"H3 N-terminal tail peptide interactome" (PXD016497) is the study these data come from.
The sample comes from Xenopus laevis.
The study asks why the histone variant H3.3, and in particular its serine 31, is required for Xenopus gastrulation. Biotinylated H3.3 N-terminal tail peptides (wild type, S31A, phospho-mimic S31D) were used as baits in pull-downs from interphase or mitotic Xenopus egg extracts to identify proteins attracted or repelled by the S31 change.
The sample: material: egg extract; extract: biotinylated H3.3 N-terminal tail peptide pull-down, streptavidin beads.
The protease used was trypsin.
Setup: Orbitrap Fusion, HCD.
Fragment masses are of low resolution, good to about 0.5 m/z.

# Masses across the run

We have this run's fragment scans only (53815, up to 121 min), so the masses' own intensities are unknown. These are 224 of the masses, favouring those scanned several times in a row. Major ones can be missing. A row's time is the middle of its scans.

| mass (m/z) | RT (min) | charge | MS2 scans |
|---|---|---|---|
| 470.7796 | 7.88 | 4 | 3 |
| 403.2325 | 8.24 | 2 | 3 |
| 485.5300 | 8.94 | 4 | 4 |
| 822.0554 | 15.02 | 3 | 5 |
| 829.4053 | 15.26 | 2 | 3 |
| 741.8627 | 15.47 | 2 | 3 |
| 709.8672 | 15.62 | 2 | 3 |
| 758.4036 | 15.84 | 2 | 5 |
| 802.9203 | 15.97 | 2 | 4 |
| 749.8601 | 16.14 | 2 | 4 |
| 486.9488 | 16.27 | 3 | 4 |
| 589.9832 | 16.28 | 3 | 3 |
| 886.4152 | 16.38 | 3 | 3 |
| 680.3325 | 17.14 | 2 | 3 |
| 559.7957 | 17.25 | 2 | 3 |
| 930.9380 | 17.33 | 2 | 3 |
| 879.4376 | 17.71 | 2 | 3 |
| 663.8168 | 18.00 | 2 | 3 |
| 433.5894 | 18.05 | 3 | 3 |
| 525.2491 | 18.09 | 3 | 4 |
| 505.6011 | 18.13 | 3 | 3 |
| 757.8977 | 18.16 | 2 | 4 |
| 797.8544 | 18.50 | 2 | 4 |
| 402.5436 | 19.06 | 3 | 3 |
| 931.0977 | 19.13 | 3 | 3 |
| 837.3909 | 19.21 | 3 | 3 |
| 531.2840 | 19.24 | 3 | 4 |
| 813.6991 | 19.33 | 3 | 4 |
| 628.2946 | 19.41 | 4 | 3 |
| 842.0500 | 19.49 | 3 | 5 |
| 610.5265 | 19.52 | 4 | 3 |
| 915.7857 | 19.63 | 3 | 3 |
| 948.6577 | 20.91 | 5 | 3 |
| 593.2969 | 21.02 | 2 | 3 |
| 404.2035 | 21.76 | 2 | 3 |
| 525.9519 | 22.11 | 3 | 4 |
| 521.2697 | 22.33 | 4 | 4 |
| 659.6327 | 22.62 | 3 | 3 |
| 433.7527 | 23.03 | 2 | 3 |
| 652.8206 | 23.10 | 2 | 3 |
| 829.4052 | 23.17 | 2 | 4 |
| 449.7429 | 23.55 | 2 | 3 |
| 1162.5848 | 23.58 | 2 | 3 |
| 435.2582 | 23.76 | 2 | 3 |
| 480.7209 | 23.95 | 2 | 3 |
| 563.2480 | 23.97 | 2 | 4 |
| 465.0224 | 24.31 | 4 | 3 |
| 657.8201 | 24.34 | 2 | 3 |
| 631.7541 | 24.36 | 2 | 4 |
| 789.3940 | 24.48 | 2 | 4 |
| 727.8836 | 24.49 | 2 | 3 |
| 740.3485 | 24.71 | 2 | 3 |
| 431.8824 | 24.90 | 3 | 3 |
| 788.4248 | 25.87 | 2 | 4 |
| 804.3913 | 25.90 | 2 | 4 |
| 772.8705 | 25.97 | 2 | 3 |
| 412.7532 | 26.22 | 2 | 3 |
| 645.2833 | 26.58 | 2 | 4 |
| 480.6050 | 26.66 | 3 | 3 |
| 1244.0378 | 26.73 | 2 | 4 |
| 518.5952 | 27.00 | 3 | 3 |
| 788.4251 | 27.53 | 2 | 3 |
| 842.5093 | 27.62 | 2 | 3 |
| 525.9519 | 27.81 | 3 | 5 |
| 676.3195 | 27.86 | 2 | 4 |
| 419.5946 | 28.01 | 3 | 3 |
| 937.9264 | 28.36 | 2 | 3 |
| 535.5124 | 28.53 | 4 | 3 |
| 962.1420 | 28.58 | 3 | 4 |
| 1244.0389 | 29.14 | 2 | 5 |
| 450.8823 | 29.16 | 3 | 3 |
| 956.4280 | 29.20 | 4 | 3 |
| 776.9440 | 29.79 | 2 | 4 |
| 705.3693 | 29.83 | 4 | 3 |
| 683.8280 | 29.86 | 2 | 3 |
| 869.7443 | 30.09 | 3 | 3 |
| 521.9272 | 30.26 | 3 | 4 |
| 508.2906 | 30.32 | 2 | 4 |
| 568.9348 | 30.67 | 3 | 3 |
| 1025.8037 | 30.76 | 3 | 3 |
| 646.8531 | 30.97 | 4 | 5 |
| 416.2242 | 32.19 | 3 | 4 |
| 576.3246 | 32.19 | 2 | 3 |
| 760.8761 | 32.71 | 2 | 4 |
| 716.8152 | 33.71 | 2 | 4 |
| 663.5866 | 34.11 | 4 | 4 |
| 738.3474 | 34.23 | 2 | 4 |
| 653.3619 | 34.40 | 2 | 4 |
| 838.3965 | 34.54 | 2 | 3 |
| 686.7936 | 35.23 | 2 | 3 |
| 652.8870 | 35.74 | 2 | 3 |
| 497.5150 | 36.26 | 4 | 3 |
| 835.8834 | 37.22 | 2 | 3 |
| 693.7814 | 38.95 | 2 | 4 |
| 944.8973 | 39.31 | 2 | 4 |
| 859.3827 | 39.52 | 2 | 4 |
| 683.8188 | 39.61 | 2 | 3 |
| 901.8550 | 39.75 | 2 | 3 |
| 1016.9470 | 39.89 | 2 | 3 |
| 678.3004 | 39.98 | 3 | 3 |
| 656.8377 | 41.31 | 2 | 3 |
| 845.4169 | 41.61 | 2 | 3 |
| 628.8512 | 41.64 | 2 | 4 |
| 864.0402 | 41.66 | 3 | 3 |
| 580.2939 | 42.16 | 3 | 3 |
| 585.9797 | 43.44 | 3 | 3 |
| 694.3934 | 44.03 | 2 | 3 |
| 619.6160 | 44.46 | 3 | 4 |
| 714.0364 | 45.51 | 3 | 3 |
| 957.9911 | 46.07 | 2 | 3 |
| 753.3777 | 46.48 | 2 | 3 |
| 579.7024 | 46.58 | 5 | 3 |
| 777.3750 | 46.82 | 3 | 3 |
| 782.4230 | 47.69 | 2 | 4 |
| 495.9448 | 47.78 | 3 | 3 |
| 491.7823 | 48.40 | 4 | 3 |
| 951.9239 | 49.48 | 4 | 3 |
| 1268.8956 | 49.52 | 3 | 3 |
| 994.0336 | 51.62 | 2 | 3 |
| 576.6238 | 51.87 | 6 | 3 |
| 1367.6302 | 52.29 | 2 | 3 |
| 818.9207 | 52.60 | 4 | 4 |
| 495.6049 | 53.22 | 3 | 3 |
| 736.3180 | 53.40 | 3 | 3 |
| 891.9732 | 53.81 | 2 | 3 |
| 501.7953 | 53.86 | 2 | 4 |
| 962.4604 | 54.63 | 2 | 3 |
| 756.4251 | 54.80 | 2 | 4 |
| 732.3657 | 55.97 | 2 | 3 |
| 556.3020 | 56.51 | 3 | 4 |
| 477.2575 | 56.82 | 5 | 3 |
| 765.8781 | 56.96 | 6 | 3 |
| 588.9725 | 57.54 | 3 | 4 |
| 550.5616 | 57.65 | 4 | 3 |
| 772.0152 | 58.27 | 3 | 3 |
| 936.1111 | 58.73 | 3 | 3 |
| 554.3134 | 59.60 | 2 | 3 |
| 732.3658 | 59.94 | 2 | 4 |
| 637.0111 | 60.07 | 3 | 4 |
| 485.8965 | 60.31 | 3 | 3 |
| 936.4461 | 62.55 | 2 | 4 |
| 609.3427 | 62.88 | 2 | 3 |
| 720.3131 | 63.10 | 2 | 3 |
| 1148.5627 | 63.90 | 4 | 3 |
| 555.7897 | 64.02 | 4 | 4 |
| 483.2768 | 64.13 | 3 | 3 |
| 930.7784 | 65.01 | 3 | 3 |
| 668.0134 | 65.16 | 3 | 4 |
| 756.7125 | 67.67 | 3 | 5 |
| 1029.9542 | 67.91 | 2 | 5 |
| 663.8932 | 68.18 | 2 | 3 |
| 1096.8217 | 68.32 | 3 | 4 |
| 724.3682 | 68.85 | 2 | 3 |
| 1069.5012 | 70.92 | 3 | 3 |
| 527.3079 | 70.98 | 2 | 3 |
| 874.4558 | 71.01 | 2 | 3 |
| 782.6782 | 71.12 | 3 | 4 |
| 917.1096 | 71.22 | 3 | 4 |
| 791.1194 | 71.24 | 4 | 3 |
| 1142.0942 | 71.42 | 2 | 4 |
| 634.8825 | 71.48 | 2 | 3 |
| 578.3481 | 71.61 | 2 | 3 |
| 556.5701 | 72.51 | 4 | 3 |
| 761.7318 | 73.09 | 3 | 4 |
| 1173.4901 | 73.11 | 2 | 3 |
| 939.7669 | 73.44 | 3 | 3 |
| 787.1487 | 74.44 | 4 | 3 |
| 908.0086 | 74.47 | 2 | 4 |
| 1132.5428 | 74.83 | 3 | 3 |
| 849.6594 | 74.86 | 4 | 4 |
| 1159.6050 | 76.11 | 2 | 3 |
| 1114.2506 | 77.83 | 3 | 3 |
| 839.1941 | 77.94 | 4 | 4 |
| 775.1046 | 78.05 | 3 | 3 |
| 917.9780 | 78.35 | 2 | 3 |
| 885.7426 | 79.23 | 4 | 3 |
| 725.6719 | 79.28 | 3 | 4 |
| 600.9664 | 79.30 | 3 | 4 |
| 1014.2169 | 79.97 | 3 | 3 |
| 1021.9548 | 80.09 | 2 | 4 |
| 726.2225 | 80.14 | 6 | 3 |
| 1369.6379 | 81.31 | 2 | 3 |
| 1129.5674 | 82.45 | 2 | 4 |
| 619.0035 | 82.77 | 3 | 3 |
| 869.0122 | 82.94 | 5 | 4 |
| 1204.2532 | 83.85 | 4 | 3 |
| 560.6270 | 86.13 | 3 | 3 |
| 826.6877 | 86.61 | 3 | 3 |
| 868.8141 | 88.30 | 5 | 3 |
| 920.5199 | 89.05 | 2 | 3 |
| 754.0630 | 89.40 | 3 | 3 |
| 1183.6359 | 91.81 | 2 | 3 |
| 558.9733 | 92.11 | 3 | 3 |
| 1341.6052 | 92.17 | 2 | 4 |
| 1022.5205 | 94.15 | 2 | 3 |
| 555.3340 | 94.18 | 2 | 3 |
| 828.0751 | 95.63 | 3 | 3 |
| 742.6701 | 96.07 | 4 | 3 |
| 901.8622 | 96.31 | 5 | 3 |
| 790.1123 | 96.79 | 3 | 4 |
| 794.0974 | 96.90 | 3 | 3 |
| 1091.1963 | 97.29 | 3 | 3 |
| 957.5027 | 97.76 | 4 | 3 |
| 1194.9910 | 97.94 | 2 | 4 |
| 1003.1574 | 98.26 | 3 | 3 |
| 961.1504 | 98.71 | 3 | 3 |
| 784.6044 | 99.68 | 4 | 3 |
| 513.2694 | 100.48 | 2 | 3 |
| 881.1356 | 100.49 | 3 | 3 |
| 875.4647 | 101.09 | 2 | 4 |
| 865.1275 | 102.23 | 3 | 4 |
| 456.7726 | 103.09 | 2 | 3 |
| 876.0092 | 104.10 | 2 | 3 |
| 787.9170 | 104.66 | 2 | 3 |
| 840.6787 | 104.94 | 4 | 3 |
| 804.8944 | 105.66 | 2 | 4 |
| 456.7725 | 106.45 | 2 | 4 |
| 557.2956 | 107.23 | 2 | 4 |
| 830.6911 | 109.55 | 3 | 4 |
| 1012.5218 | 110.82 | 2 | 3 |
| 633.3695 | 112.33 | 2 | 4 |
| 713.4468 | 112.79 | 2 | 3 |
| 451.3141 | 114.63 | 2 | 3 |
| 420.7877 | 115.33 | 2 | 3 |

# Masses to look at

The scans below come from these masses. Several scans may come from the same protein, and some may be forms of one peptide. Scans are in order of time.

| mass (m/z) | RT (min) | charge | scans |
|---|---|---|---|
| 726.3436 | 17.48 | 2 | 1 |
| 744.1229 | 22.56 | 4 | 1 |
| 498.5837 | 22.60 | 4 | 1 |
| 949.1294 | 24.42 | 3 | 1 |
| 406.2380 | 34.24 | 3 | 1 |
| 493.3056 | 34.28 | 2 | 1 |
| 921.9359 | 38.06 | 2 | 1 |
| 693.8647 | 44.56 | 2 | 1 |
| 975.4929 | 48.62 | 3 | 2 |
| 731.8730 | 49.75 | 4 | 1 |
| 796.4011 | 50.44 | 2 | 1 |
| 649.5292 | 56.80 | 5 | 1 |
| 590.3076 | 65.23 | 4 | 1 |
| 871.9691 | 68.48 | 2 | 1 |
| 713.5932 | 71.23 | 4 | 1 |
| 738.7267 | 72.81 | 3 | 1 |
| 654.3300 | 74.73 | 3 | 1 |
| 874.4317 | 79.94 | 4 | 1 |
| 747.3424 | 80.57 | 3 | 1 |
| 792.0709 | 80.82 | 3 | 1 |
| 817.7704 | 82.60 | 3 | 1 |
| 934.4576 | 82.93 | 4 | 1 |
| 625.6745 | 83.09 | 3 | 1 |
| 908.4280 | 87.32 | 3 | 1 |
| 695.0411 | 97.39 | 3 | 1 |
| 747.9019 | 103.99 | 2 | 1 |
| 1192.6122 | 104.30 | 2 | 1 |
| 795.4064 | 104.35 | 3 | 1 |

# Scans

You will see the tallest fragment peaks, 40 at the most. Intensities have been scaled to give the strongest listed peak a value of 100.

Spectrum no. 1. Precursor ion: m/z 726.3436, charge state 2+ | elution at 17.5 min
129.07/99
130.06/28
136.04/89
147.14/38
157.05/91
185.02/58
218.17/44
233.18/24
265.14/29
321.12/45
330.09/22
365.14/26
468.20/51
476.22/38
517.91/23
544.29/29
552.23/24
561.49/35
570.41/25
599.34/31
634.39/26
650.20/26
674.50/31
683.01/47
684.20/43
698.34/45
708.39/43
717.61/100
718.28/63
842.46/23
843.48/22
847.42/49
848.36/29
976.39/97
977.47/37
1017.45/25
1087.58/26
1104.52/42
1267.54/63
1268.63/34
Peptide call: SPYQEYTDHLAK, 99%
Source protein: Small ribosomal subunit protein uS5 (rps2.L, Q7T0R9)
Explained peaks: 717.61 (parent-H2O^2) | 129.07 (y1-H2O) | 976.39 (y8) | 157.05 (a2) | 136.04 (immonium Y) | 1267.54 (y10) | 718.28 (parent-NH3^2) | 185.02 (b2) | 468.20 (y4) | 847.42 (y7) | 683.01 (y11^2) | 218.17 (y2) | 1104.52 (y9) | 476.22 (b4) | 147.14 (y1) | 977.47 (y8 13C) | 1268.63 (y10 13C) | 848.36 (y7 13C) | 634.39 (y10^2) | 330.09 (b3-H2O)

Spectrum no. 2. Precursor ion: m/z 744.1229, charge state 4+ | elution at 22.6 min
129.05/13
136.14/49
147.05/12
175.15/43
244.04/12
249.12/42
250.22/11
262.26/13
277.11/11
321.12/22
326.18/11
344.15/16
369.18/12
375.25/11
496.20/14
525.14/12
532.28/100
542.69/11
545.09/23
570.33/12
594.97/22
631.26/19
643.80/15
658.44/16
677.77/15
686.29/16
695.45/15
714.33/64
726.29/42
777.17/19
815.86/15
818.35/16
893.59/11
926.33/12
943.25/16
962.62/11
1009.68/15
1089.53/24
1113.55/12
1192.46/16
Peptide call: SSSYVHGGLDSNGKPVEAVYGQTDIHKK, 90%
Source protein: Ras GTPase-activating protein-binding protein 1 isoform X1 (g3bp1.S, A0A8J0UMJ8)
Explained peaks: 136.14 (immonium Y) | 175.15 (b2) | 1089.53 (y9) | 594.97 (y10^2) | 631.26 (b13^2) | 695.45 (b14^2) | 496.20 (a5 or b15^3) | 262.26 (b3) | 147.05 (y1 or a2) | 926.33 (y8) | 244.04 (b3-H2O) | 893.59 (b18^2)

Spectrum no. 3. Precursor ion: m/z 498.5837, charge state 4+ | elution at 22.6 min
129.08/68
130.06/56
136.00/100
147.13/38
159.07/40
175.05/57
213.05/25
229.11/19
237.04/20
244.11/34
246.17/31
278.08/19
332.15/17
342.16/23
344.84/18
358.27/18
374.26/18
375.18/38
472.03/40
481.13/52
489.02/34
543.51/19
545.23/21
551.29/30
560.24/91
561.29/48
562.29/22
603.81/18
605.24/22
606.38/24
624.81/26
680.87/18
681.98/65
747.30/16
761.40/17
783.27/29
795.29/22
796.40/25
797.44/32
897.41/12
Peptide call: no confident match

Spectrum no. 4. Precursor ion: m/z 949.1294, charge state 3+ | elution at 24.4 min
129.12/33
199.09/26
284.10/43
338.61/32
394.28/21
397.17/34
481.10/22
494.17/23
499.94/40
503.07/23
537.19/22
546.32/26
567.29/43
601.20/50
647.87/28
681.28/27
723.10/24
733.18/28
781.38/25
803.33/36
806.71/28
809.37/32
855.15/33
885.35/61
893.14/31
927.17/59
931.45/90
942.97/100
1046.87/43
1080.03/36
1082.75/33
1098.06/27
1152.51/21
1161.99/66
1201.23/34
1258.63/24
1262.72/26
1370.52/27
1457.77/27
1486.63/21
Peptide call: SSSYVHGGLDSNGKPVEAVYGQTDIHK, 60%; else other, 40%
Source protein: Ras GTPase-activating protein-binding protein 1 isoform X1 (g3bp1.S, A0A8J0UMJ8), if the peptide is right
Explained peaks: 942.97 (b19^2) | 1161.99 (y22^2) | 284.10 (y2) | 397.17 (y3) | 855.15 (b25^3) | 129.12 (y1-H2O) | 893.14 (b18^2) | 199.09 (y3^2) | 781.38 (y7-NH3) | 494.17 (y4-H2O) | 481.10 (y8^2) | 1152.51 (y22-H2O^2) | 1486.63 (b15)

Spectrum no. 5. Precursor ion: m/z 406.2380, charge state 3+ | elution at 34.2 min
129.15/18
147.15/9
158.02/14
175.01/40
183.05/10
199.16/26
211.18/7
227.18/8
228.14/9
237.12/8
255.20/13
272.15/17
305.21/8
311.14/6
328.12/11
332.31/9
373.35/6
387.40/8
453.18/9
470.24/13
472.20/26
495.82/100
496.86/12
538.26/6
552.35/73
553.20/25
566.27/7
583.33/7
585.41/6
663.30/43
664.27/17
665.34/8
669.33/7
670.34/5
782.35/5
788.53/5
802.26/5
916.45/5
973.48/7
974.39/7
Peptide call: ILGNRPIMFR, 99%
Source protein: Ras GTPase-activating protein-binding protein 1 isoform X1 (g3bp1.S, A0A8J0UMJ8)
Explained peaks: 495.82 (y8^2) | 552.35 (y9^2) | 663.30 (y5) | 175.01 (y1) | 199.16 (a2) | 664.27 (y5 13C) | 158.02 (y1-NH3) | 332.31 (y5^2) | 453.18 (y3) | 305.21 (y2-NH3) | 227.18 (b2) | 566.27 (y4) | 973.48 (y8-NH3) | 916.45 (y7-NH3)

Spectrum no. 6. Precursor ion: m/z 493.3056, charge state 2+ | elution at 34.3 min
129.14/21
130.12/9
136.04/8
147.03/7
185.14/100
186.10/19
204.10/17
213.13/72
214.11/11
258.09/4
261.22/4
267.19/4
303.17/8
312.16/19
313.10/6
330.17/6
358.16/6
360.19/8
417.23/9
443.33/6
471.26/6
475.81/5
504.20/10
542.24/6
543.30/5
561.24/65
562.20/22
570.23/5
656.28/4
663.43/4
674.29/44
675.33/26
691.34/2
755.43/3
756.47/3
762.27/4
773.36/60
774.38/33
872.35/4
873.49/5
Peptide call: LVVLGSGGVGK, 99%
Source protein: Ras-related protein Rap-1b (rap1b, Q7ZXH7)
Explained peaks: 185.14 (a2) | 213.13 (b2) | 561.24 (y7) | 773.36 (y9) | 674.29 (y8) | 774.38 (y9 13C) | 562.20 (y7 13C) | 129.14 (y1-H2O) | 312.16 (b3) | 204.10 (y2) | 504.20 (y6) | 417.23 (y5) | 303.17 (y3) | 360.19 (y4) | 147.03 (y1) | 872.35 (y10) | 656.28 (y8-H2O) | 755.43 (y9-H2O)

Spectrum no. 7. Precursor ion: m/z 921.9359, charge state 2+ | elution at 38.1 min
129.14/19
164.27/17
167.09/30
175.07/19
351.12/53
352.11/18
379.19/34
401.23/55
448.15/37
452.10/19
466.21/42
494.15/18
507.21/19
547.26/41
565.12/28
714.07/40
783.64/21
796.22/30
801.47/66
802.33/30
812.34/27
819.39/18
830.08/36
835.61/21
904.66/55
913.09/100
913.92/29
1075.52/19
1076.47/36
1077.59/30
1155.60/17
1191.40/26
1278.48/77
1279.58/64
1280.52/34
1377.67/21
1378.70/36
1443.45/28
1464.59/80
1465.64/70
Peptide call: ALGHSVSDEQEACDIIR, 99%
Source protein: Dolichyl-diphosphooligosaccharide--protein glycosyltransferase subunit 2 (rpn2.S, A0A8J0TXB6)
Explained peaks: 913.09 (parent-H2O^2) | 1464.59 (y13) | 1278.48 (y11) | 1465.64 (y13 13C) | 801.47 (y14^2) | 1279.58 (y11 13C) | 401.23 (y3) | 351.12 (a4) | 466.21 (b5) | 547.26 (b6-H2O) | 448.15 (b5-H2O) | 830.08 (y15^2) | 1076.47 (y9) | 379.19 (b4) | 1077.59 (y9 13C) | 167.09 (b2-H2O) | 565.12 (b6) | 1191.40 (y10) | 1377.67 (y12) | 175.07 (y1) | 819.39 (y7)

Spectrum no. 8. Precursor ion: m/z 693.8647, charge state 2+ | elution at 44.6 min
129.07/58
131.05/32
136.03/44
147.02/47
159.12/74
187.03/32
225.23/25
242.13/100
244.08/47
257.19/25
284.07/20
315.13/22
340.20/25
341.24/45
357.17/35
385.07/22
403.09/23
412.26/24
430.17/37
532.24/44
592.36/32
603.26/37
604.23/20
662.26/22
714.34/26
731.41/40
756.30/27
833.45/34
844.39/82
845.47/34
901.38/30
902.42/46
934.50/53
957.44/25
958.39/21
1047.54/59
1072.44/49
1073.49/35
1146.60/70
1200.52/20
Peptide call: SVQDLLQAEQQK, 99%
Source protein: Ribosome receptor lysine/proline rich domain-containing protein (XELAEV_18039843mg, A0A974C8H9)
Explained peaks: 844.39 (y7) | 159.12 (a2) | 129.07 (y1-H2O) | 1072.44 (y9) | 147.02 (y1) | 532.24 (y4) | 731.41 (y6) | 603.26 (y5) | 430.17 (b4) | 1073.49 (y9 13C) | 845.47 (y7 13C) | 187.03 (b2) | 756.30 (a7) | 714.34 (y6-NH3) | 257.19 (y2-H2O) | 957.44 (y8) | 412.26 (b4-H2O) | 403.09 (y3) | 385.07 (y3-H2O) | 315.13 (b3) | 1200.52 (y10)

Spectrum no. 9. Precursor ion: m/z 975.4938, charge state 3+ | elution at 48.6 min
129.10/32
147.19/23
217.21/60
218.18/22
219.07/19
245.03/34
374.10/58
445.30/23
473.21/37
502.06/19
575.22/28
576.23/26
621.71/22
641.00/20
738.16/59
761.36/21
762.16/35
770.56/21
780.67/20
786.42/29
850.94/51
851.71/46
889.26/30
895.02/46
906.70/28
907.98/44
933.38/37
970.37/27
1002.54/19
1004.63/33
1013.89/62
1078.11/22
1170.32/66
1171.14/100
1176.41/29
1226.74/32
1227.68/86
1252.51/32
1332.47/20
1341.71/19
Peptide call: MIEVLGEKPDLPEGPSDDLKADASNRK, 45%; else MIEVLGEKPDLPEGPSDDIKADASNRK, 45%
Source protein: Gelsolin (gsn.S, A0A8J0TN99)
Explained peaks (top candidate): 1170.32 (y22^2) | 374.10 (b3) | 473.21 (b4) | 245.03 (b2) | 1226.74 (y23^2) | 129.10 (y1-H2O) | 889.26 (y8) | 906.70 (y17^2) | 575.22 (y5) | 147.19 (y1) | 445.30 (y8^2) | 761.36 (y7) | 780.67 (y22^3) | 1002.54 (y9)

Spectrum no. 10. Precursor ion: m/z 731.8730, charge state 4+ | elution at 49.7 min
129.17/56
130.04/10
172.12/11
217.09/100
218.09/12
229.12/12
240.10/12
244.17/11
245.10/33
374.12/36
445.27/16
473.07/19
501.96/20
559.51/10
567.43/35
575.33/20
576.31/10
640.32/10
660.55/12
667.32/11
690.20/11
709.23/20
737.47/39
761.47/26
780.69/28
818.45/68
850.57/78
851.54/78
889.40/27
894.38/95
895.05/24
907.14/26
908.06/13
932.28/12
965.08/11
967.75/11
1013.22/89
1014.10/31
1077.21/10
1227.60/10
Peptide call: MIEVLGEKPDLPEGPSDDLKADASNRK, 50%; else MIEVLGEKPDLPEGPSDDIKADASNRK, 50%
Source protein: Gelsolin (gsn.S, A0A8J0TN99)
Explained peaks (top candidate): 217.09 (a2) | 894.38 (y25^3) | 1013.22 (y19^2) | 850.57 (y16^2) | 818.45 (y23^3) | 737.47 (y14^2) | 374.12 (b3) | 567.43 (y16^3) | 245.10 (b2) | 780.69 (y22^3) | 889.40 (y8) | 761.47 (y7 or y21^3) | 907.14 (y17^2) | 575.33 (y5) | 709.23 (y13^2) | 501.96 (y9^2) | 473.07 (b4 or y13^3) | 445.27 (y8^2 or a4) | 660.55 (y12^2) | 690.20 (y6) | 559.51 (y10^2) | 1077.21 (y20^2) | 576.31 (y5 13C)

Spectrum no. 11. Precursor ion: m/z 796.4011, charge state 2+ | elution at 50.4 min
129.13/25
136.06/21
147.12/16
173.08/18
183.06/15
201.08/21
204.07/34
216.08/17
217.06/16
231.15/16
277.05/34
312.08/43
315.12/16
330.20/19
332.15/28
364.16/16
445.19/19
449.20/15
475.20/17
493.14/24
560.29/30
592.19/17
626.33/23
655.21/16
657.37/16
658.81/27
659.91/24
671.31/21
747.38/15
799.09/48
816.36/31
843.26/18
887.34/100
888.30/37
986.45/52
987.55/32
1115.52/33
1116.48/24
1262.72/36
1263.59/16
Peptide call: ISEFEVAQQDLQGK, 99%
Source protein: Ribosome receptor lysine/proline rich domain-containing protein (XELAEV_18039843mg, A0A974C8H9)
Explained peaks: 887.34 (y8) | 986.45 (y9) | 312.08 (b3-H2O) | 888.30 (y8 13C) | 1262.72 (y11) | 204.07 (y2) | 1115.52 (y10) | 987.55 (y9 13C) | 816.36 (y7) | 560.29 (y5) | 332.15 (y3) | 129.13 (y1-H2O) | 1116.48 (y10 13C) | 671.31 (y6-NH3) | 201.08 (b2) | 445.19 (y4) | 330.20 (b3) | 173.08 (a2) | 147.12 (y1) | 315.12 (y3-NH3) | 1263.59 (y11 13C) | 183.06 (b2-H2O) | 449.20 (a4)

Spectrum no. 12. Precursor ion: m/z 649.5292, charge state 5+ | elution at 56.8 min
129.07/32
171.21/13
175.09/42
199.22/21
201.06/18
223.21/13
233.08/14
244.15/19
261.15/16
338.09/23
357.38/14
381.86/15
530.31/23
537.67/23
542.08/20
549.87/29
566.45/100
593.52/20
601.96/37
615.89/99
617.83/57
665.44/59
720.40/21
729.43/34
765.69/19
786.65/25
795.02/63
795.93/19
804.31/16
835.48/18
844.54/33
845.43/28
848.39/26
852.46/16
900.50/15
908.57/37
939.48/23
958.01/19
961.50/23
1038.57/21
Peptide call: HVDAHATLNDGVVVQVMGELSNNRQPMRR, 90%
Source protein: Ras GTPase-activating protein-binding protein 1 isoform X1 (g3bp1.S, A0A8J0UMJ8)
Explained peaks: 566.45 (b11^2) | 615.89 (b12^2) | 795.02 (y13^2) | 665.44 (b13^2) | 175.09 (y1) | 908.57 (y15^2) | 729.43 (y12^2) | 844.54 (y14^2) | 939.48 (y7-H2O) | 537.67 (b10^2) | 958.01 (y16^2) | 835.48 (y14-H2O^2)

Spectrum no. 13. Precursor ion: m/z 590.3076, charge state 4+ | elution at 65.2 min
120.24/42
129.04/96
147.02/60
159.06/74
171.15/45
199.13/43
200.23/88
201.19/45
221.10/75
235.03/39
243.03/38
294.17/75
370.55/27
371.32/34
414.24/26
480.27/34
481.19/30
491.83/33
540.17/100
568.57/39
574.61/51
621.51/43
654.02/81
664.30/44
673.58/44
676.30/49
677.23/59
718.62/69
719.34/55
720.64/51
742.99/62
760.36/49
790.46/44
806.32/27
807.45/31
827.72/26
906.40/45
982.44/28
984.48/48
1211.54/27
Peptide call: NIIHGSDSVESANKEIALWFK, 90%
Source protein: Nucleoside diphosphate kinase A1 (P70010)
Explained peaks: 129.04 (y1-H2O) | 200.23 (a2) | 654.02 (y11^2) | 294.17 (y2) | 159.06 (immonium W) | 718.62 (y12^2) | 147.02 (y1) | 906.40 (y7) | 664.30 (y5) | 673.58 (y18^3) | 120.24 (immonium F) | 480.27 (y3) | 806.32 (b8-H2O)

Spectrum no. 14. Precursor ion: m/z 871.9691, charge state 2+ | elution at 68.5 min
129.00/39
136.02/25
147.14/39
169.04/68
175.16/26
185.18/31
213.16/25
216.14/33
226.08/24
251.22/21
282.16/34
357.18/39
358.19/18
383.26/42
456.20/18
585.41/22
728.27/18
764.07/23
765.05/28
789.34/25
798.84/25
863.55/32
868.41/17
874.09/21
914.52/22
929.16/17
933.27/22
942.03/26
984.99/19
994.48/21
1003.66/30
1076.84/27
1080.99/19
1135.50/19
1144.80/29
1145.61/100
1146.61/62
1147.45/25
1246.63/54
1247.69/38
Peptide call: NTPAITPDATTGFVPIK, 90%
Source protein: Coxsackievirus and adenovirus receptor homolog isoform X1 (cxadr.L, A0A1L8HCY3)
Explained peaks: 1145.61 (y11) | 1146.61 (y11 13C) | 1246.63 (y12) | 147.14 (y1) | 129.00 (y1-H2O) | 357.18 (y3) | 1247.69 (y12 13C) | 216.14 (b2) | 585.41 (y5-H2O) | 456.20 (y4)

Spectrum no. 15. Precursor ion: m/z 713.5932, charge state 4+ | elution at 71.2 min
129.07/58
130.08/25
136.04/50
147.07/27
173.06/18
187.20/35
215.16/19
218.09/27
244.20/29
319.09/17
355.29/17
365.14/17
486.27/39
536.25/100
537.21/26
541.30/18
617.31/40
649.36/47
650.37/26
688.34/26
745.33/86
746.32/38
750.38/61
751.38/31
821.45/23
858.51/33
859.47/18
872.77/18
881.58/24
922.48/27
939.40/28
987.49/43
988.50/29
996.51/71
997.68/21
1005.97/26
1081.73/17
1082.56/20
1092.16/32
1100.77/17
Peptide call: KLLMMAGIDDCYTSARGCTATLGNFAK, 99%
Source protein: Small ribosomal subunit protein uS5 (rps2.L, Q7T0R9)
Explained peaks: 536.25 (y5) | 745.33 (b7) | 750.38 (y7) | 129.07 (y1-H2O) | 136.04 (immonium Y) | 649.36 (y6) | 617.31 (b5) | 486.27 (b4) | 746.32 (b7 13C) | 858.51 (b8) | 751.38 (y7 13C) | 218.09 (y2) | 147.07 (y1) | 922.48 (y9) | 537.21 (y5 13C) | 688.34 (b6) | 650.37 (y6 13C) | 821.45 (y8) | 1082.56 (y11 or y21^2) | 859.47 (b8 13C) | 355.29 (b3) | 365.14 (y3)

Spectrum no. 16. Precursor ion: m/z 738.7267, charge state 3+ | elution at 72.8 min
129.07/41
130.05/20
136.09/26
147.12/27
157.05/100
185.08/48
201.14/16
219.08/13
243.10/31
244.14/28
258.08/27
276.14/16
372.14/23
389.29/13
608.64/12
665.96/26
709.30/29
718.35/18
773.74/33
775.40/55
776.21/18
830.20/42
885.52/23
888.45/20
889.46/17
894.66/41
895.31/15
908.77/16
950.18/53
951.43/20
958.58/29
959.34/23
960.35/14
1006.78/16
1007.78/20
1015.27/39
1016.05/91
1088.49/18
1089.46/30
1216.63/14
Peptide call: ALNQEIESLKEALGNSQLEK, 99%
Source protein: Ribosome receptor lysine/proline rich domain-containing protein (XELAEV_18039843mg, A0A974C8H9)
Explained peaks: 157.05 (a2) | 775.40 (y7) | 185.08 (b2) | 830.20 (y15^2) | 129.07 (y1-H2O) | 894.66 (y16^2) | 1015.27 (y18^2) | 773.74 (y14^2) | 709.30 (y13^2 or y19-H2O^3) | 958.58 (y17^2) | 147.12 (y1) | 258.08 (y2-H2O) | 372.14 (y3-NH3) | 885.52 (b8) | 888.45 (y8) | 718.35 (y6) | 776.21 (y7 13C) | 1088.49 (y10) | 276.14 (y2) | 1216.63 (y11) | 389.29 (y3) | 608.64 (y11^2)

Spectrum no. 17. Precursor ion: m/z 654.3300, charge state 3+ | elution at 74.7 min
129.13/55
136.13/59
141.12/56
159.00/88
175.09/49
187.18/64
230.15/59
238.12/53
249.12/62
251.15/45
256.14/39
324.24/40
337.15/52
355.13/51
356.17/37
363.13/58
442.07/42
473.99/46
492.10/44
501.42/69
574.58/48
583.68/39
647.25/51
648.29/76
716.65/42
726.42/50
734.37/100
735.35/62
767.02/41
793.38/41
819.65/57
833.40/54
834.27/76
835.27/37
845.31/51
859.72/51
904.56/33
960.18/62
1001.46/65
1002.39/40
Peptide call: SHVSVSFTDPAVSMDLLR, 99%
Source protein: Deoxynucleotidyltransferase terminal-interacting protein 1 (XELAEV_18046529mg, A0A974BTH0)
Explained peaks: 734.37 (y6) | 648.29 (parent-H2O^3) | 501.42 (y9^2) | 1001.46 (y9) | 735.35 (y6 13C) | 819.65 (y15^2) | 833.40 (y7) | 845.31 (b8) | 647.25 (y5) | 726.42 (y13^2) | 175.09 (y1) | 324.24 (b3 or y5^2) | 1002.39 (y9 13C) | 904.56 (y8)

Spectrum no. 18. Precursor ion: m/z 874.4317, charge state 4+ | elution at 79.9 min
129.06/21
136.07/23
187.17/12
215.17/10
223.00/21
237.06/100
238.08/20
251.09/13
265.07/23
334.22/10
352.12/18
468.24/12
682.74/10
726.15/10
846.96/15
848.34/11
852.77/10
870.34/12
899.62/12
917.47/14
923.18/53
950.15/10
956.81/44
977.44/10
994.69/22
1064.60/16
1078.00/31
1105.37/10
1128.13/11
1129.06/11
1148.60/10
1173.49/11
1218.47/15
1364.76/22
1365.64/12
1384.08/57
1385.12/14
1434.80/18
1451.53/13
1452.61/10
Peptide call: TYSYLTPDLWKETVFAKSPYQEYTDHLAK, 90%
Source protein: Small ribosomal subunit protein uS5 (rps2.L, Q7T0R9)
Explained peaks: 237.06 (a2) | 1384.08 (y23^2) | 923.18 (b15^2) | 956.81 (y24^3) | 1078.00 (y27^3) | 136.07 (immonium Y) | 265.07 (b2) | 1364.76 (y11) | 129.06 (y1-H2O) | 352.12 (b3) | 1451.53 (y12) | 899.62 (y15^2) | 468.24 (y4) | 1365.64 (y11 13C) | 1128.13 (y19^2) | 682.74 (y11^2) | 1452.61 (y12 13C)

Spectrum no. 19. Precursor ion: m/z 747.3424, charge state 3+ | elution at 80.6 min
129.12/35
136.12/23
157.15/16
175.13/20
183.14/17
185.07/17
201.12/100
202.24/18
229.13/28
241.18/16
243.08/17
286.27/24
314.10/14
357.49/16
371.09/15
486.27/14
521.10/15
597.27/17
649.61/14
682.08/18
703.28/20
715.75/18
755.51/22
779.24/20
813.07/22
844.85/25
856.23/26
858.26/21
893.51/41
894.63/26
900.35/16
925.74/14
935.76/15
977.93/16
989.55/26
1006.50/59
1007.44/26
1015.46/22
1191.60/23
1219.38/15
Peptide call: DLGDESNFGDALLDAGESMKR, 99%
Source protein: Endophilin-A2 (sh3gl1.L, Q6IP44)
Explained peaks: 201.12 (a2) | 1006.50 (y9) | 893.51 (y8) | 229.13 (b2) | 856.23 (y16^2) | 894.63 (y8 13C) | 989.55 (y9-NH3) | 1007.44 (y9 13C) | 286.27 (b3 or y2-NH3) | 755.51 (y14^2) | 175.13 (y1) | 703.28 (a7 or y20-H2O^3) | 682.08 (y13^2) | 977.93 (y18^2) | 157.15 (y1-H2O)

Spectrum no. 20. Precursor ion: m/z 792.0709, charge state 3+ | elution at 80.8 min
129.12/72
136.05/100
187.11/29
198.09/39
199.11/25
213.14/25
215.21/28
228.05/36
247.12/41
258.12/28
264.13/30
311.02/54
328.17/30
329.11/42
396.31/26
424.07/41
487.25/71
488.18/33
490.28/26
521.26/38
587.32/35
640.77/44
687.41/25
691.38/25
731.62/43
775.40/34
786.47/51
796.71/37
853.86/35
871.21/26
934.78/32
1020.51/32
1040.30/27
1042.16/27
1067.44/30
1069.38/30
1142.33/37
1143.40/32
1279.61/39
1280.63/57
Peptide call: QYYTLLNQAPDFLHRFYGK, 90%
Source protein: Ras GTPase-activating protein-binding protein 1 isoform X1 (g3bp1.S, A0A8J0UMJ8)
Explained peaks: 136.05 (immonium Y) | 129.12 (y1-H2O) | 786.47 (parent-H2O^3) | 640.77 (y10^2 or y16^3) | 1279.61 (y10) | 796.71 (y13^2) | 853.86 (y14^2) | 775.40 (b13-H2O^2) | 264.13 (a2) | 1067.44 (y8) | 187.11 (y2-NH3) | 258.12 (y4^2) | 1042.16 (y17^2)

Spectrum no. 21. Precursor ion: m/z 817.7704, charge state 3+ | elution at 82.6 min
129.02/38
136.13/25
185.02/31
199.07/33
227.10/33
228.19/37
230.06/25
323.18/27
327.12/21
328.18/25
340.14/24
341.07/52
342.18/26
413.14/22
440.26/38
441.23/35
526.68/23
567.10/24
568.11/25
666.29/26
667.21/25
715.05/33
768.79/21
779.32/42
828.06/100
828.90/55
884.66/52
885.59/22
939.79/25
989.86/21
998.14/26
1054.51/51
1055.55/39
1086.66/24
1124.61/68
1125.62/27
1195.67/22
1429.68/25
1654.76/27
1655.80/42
Peptide call: QTQVQVLPESGETPLFKQFFK, 90%
Source protein: Gelsolin (gsn.S, A0A8J0TN99)
Explained peaks: 828.06 (y14^2) | 884.66 (y15^2) | 341.07 (b3-NH3) | 1054.51 (y8) | 779.32 (y13^2) | 1055.55 (y8 13C) | 129.02 (y1-H2O) | 715.05 (y12^2) | 1654.76 (y14) | 998.14 (y17^2) | 666.29 (b6-H2O) | 230.06 (b2) | 568.11 (b5-NH3) | 340.14 (b3-H2O) | 567.10 (b5-H2O)

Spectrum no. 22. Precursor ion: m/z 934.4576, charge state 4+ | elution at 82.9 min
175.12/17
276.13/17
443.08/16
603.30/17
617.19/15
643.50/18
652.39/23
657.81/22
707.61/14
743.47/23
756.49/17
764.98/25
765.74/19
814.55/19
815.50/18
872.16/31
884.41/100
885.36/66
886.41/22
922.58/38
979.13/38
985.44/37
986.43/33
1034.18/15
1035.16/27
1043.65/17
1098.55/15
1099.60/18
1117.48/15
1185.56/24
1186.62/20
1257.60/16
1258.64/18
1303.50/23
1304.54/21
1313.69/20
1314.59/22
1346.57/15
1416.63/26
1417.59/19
Peptide call: GPFTTDSHQNFALSFQLTDVNTGASLTPHQTFVR, 90%
Source protein: Dolichyl-diphosphooligosaccharide--protein glycosyltransferase subunit 2 (rpn2.S, A0A8J0TXB6)
Explained peaks: 884.41 (y7) | 885.36 (y7 13C) | 922.58 (y17^2) | 979.13 (y18^2) | 985.44 (y8) | 872.16 (y16^2) | 1416.63 (b13) | 764.98 (y14^2) | 1185.56 (y10) | 652.39 (b12^2) | 1303.50 (b12) | 657.81 (y12^2) | 1304.54 (b12 13C) | 1186.62 (y10 13C) | 1313.69 (y12) | 814.55 (y15^2) | 1417.59 (b13 13C) | 175.12 (y1) | 617.19 (b11^2) | 1098.55 (y9)

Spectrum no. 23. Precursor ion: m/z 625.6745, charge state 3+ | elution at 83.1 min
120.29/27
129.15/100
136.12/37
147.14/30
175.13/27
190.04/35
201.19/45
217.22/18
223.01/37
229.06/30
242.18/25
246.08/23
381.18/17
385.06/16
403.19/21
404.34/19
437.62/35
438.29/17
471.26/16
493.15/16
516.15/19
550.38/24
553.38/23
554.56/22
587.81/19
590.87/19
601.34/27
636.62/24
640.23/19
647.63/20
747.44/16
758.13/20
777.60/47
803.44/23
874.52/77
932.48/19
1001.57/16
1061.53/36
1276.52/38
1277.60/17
Peptide call: LDELKPFSAPTWMIVK, 90%
Source protein: a variant or close relative of Deoxynucleotidyltransferase terminal-interacting protein 1 (XELAEV_18046529mg, A0A974BTH0)
Explained peaks: 129.15 (y1-H2O) | 874.52 (y7) | 777.60 (y6) | 201.19 (a2) | 1276.52 (y11) | 437.62 (y7^2) | 229.06 (b2) | 147.14 (y1) | 120.29 (immonium F) | 246.08 (y2) | 1277.60 (y11 13C) | 471.26 (b4) | 1001.57 (b9)

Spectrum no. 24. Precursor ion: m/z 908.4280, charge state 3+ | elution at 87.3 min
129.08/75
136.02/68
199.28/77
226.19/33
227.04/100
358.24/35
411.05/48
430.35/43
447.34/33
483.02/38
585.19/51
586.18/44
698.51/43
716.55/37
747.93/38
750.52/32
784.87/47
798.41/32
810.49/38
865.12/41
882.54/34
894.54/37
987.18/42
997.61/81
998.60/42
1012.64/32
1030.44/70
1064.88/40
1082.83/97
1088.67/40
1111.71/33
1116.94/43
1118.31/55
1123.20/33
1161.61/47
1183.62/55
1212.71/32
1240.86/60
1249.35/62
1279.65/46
Against scan 15, the neutral mass is about 128.08 Da lighter. Shared peaks include that scan's y7. Shifted by that mass: that scan's b3 to 227.04 (b2 here), b4 to 358.24 (b3 here).
Peptide call: LLMMAGIDDCYTSARGCTATLGNFAK, 90%
Source protein: Small ribosomal subunit protein uS5 (rps2.L, Q7T0R9)
Explained peaks: 227.04 (b2) | 1082.83 (y21^2) | 997.61 (y19^2) | 199.28 (a2) | 129.08 (y1-H2O) | 136.02 (immonium Y) | 1249.35 (y24^2) | 1118.31 (y22^2) | 1183.62 (y23^2) | 358.24 (b3) | 882.54 (y17^2) | 1123.20 (b22^2) | 750.52 (y7)

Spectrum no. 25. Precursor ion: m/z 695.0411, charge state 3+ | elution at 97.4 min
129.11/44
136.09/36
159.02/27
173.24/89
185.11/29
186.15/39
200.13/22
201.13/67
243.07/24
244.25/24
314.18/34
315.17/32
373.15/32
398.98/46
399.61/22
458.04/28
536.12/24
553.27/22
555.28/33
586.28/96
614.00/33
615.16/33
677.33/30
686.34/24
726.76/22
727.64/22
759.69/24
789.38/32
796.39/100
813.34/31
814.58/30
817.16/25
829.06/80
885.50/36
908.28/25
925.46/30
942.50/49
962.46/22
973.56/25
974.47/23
Peptide call: SLLLSDESQHDLLMQLLK, 90%
Source protein: Exportin-7-B (xpo7-b, Q569Z2)
Explained peaks: 173.24 (a2) | 829.06 (y14^2) | 201.13 (b2) | 129.11 (y1-H2O) | 885.50 (y15^2) | 314.18 (b3) | 373.15 (y3) | 973.56 (y8 or b9) | 243.07 (y2-NH3) | 553.27 (y14^3) | 727.64 (y12^2 or y6-H2O) | 726.76 (b13^2)

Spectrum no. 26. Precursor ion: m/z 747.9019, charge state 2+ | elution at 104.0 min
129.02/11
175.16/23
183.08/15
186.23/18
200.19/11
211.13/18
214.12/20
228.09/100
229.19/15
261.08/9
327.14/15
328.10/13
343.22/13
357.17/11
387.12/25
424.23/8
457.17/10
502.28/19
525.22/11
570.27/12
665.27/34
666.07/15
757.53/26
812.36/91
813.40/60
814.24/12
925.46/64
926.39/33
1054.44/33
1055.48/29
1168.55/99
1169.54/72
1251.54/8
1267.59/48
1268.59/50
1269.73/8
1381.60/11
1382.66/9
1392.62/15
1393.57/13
Peptide call: INVNEIFYDLVR, 99%
Source protein: Ras-related protein Rap-1b (rap1b, Q7ZXH7)
Explained peaks: 228.09 (b2) | 1168.55 (y9) | 812.36 (y6) | 1169.54 (y9 13C) | 925.46 (y7) | 813.40 (y6 13C) | 1267.59 (y10) | 665.27 (y5) | 926.39 (y7 13C) | 1054.44 (y8) | 387.12 (y3) | 175.16 (y1) | 502.28 (y4) | 211.13 (b2-NH3) | 327.14 (b3) | 570.27 (b5) | 1381.60 (y11) | 200.19 (a2) | 1382.66 (y11 13C) | 424.23 (b4-NH3)

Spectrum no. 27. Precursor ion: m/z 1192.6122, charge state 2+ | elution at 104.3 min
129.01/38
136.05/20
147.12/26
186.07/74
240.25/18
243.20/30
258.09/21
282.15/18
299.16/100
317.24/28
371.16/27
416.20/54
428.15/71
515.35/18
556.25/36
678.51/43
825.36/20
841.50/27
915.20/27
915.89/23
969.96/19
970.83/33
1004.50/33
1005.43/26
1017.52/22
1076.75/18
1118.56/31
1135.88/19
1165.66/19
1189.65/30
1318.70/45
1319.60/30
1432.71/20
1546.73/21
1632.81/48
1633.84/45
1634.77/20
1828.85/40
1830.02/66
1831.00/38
Peptide call: NALEQPVSNLENAYYYVVGLK, 99%
Source protein: Dolichyl-diphosphooligosaccharide--protein glycosyltransferase subunit 2 (rpn2.S, A0A8J0TXB6)
Explained peaks: 299.16 (b3) | 186.07 (b2) | 428.15 (b4) | 416.20 (y4) | 1632.81 (y14) | 1318.70 (y11) | 1633.84 (y14 13C) | 678.51 (y6) | 1828.85 (y16) | 129.01 (y1-H2O) | 556.25 (b5) | 1004.50 (y8) | 1189.65 (y10) | 243.20 (y2-NH3) | 1319.60 (y11 13C) | 317.24 (y3) | 915.20 (y16^2) | 841.50 (y7) | 1005.43 (y8 13C) | 147.12 (y1) | 136.05 (immonium Y) | 1135.88 (y20^2) | 969.96 (y17-H2O^2) | 282.15 (b3-NH3) | 515.35 (y5)

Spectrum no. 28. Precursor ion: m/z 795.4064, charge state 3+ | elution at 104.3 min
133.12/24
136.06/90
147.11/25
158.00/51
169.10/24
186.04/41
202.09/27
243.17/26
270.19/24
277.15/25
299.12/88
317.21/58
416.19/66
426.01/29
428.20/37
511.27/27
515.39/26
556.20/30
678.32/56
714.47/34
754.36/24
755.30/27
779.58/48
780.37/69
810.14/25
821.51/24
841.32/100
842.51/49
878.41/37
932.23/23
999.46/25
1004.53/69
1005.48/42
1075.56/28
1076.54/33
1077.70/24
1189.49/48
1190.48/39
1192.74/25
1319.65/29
Same neutral mass as scan 27, in a different charge state and at about the same time. The peaks in common include that scan's y1, y3, y4, y5, y6, y7, y8 and y10.
Peptide call: NALEQPVSNLENAYYYVVGLK, 99%
Source protein: Dolichyl-diphosphooligosaccharide--protein glycosyltransferase subunit 2 (rpn2.S, A0A8J0TXB6)
Explained peaks: 841.32 (y7) | 136.06 (immonium Y) | 299.12 (b3) | 1004.53 (y8) | 416.19 (y4) | 317.21 (y3) | 678.32 (y6) | 158.00 (a2) | 842.51 (y7 13C) | 1189.49 (y10) | 1005.48 (y8 13C) | 186.04 (b2) | 1190.48 (y10 13C) | 428.20 (b4) | 556.20 (b5) | 1075.56 (y9) | 243.17 (y2-NH3) | 515.39 (y5) | 147.11 (y1) | 169.10 (b2-NH3)

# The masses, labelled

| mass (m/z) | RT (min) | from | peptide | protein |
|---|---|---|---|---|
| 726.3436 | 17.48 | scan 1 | SPYQEYTDHLAK | rps2.L |
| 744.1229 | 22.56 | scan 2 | SSSYVHGGLDSNGKPVEAVYGQTDIHKK | g3bp1.S |
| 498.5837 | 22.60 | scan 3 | unlabelled | - |
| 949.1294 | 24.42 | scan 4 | SSSYVHGGLDSNGKPVEAVYGQTDIHK (uncertain) | g3bp1.S, if the peptide is right |
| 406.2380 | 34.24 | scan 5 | ILGNRPIMFR | g3bp1.S |
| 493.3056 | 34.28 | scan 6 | LVVLGSGGVGK | rap1b |
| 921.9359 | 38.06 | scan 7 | ALGHSVSDEQEACDIIR | rpn2.S |
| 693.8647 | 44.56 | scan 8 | SVQDLLQAEQQK | Ribosome receptor lysine/proline rich domain-containing protein (A0A974C8H9) |
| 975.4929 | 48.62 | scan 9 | MIEVLGEKPDLPEGPSDDLKADASNRK (I or L uncertain) | gsn.S |
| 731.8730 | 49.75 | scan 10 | MIEVLGEKPDLPEGPSDDLKADASNRK (I or L uncertain) | gsn.S |
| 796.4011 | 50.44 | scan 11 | ISEFEVAQQDLQGK | Ribosome receptor lysine/proline rich domain-containing protein (A0A974C8H9) |
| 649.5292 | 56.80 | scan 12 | HVDAHATLNDGVVVQVMGELSNNRQPMRR | g3bp1.S |
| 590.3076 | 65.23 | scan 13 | NIIHGSDSVESANKEIALWFK | Nucleoside diphosphate kinase A1 (P70010) |
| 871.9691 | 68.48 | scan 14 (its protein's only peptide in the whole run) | NTPAITPDATTGFVPIK | cxadr.L (rests on one peptide) |
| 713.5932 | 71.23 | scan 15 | KLLMMAGIDDCYTSARGCTATLGNFAK | rps2.L |
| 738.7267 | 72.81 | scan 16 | ALNQEIESLKEALGNSQLEK | Ribosome receptor lysine/proline rich domain-containing protein (A0A974C8H9) |
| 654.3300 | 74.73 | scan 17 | SHVSVSFTDPAVSMDLLR | Deoxynucleotidyltransferase terminal-interacting protein 1 (A0A974BTH0) |
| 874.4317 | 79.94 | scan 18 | TYSYLTPDLWKETVFAKSPYQEYTDHLAK | rps2.L |
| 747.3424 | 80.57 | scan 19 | DLGDESNFGDALLDAGESMKR | sh3gl1.L |
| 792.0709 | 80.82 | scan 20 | QYYTLLNQAPDFLHRFYGK | g3bp1.S |
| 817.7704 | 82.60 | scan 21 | QTQVQVLPESGETPLFKQFFK | gsn.S |
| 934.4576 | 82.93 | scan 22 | GPFTTDSHQNFALSFQLTDVNTGASLTPHQTFVR | rpn2.S |
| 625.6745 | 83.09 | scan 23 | LDELKPFSAPTWMIVK | a variant or close relative of Deoxynucleotidyltransferase terminal-interacting protein 1 (A0A974BTH0) |
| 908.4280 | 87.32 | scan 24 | LLMMAGIDDCYTSARGCTATLGNFAK | rps2.L |
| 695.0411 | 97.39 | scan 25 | SLLLSDESQHDLLMQLLK | xpo7-b |
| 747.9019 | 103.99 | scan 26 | INVNEIFYDLVR | rap1b |
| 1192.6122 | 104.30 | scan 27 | NALEQPVSNLENAYYYVVGLK | rpn2.S |
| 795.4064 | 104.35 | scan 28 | NALEQPVSNLENAYYYVVGLK | rpn2.S |

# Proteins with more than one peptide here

- Scans 1, 15, 18 and 24: 4 peptides of Small ribosomal subunit protein uS5 (rps2.L, Q7T0R9). These scans cover residues 199-225 and 234-262 of its 281 residues.
- Scans 2, 5, 12 and 20: 4 peptides of Ras GTPase-activating protein-binding protein 1 isoform X1 (g3bp1.S, A0A8J0UMJ8). These scans cover residues 51-97, 112-140 and 430-439 of its 503 residues. Scan 4 may belong here too.
- Scans 6 and 26: 2 peptides of Ras-related protein Rap-1b (rap1b, Q7ZXH7). These scans cover residues 6-16 and 152-163 of its 184 residues.
- Scans 7, 22, 27 and 28: 3 peptides of Dolichyl-diphosphooligosaccharide--protein glycosyltransferase subunit 2 (rpn2.S, A0A8J0TXB6). These scans cover residues 45-82 and 410-443 of its 650 residues.
- Scans 8, 11 and 16: 3 peptides of Ribosome receptor lysine/proline rich domain-containing protein (XELAEV_18039843mg, A0A974C8H9). These scans cover residues 516-529, 793-804 and 814-833 of its 1361 residues.
- Scans 9, 10 and 21: 2 peptides of Gelsolin (gsn.S, A0A8J0TN99). These scans cover residues 235-261 and 339-359 of its 751 residues.
- Scans 17 and 23: 2 peptides of Deoxynucleotidyltransferase terminal-interacting protein 1 (XELAEV_18046529mg, A0A974BTH0) or of its close relatives.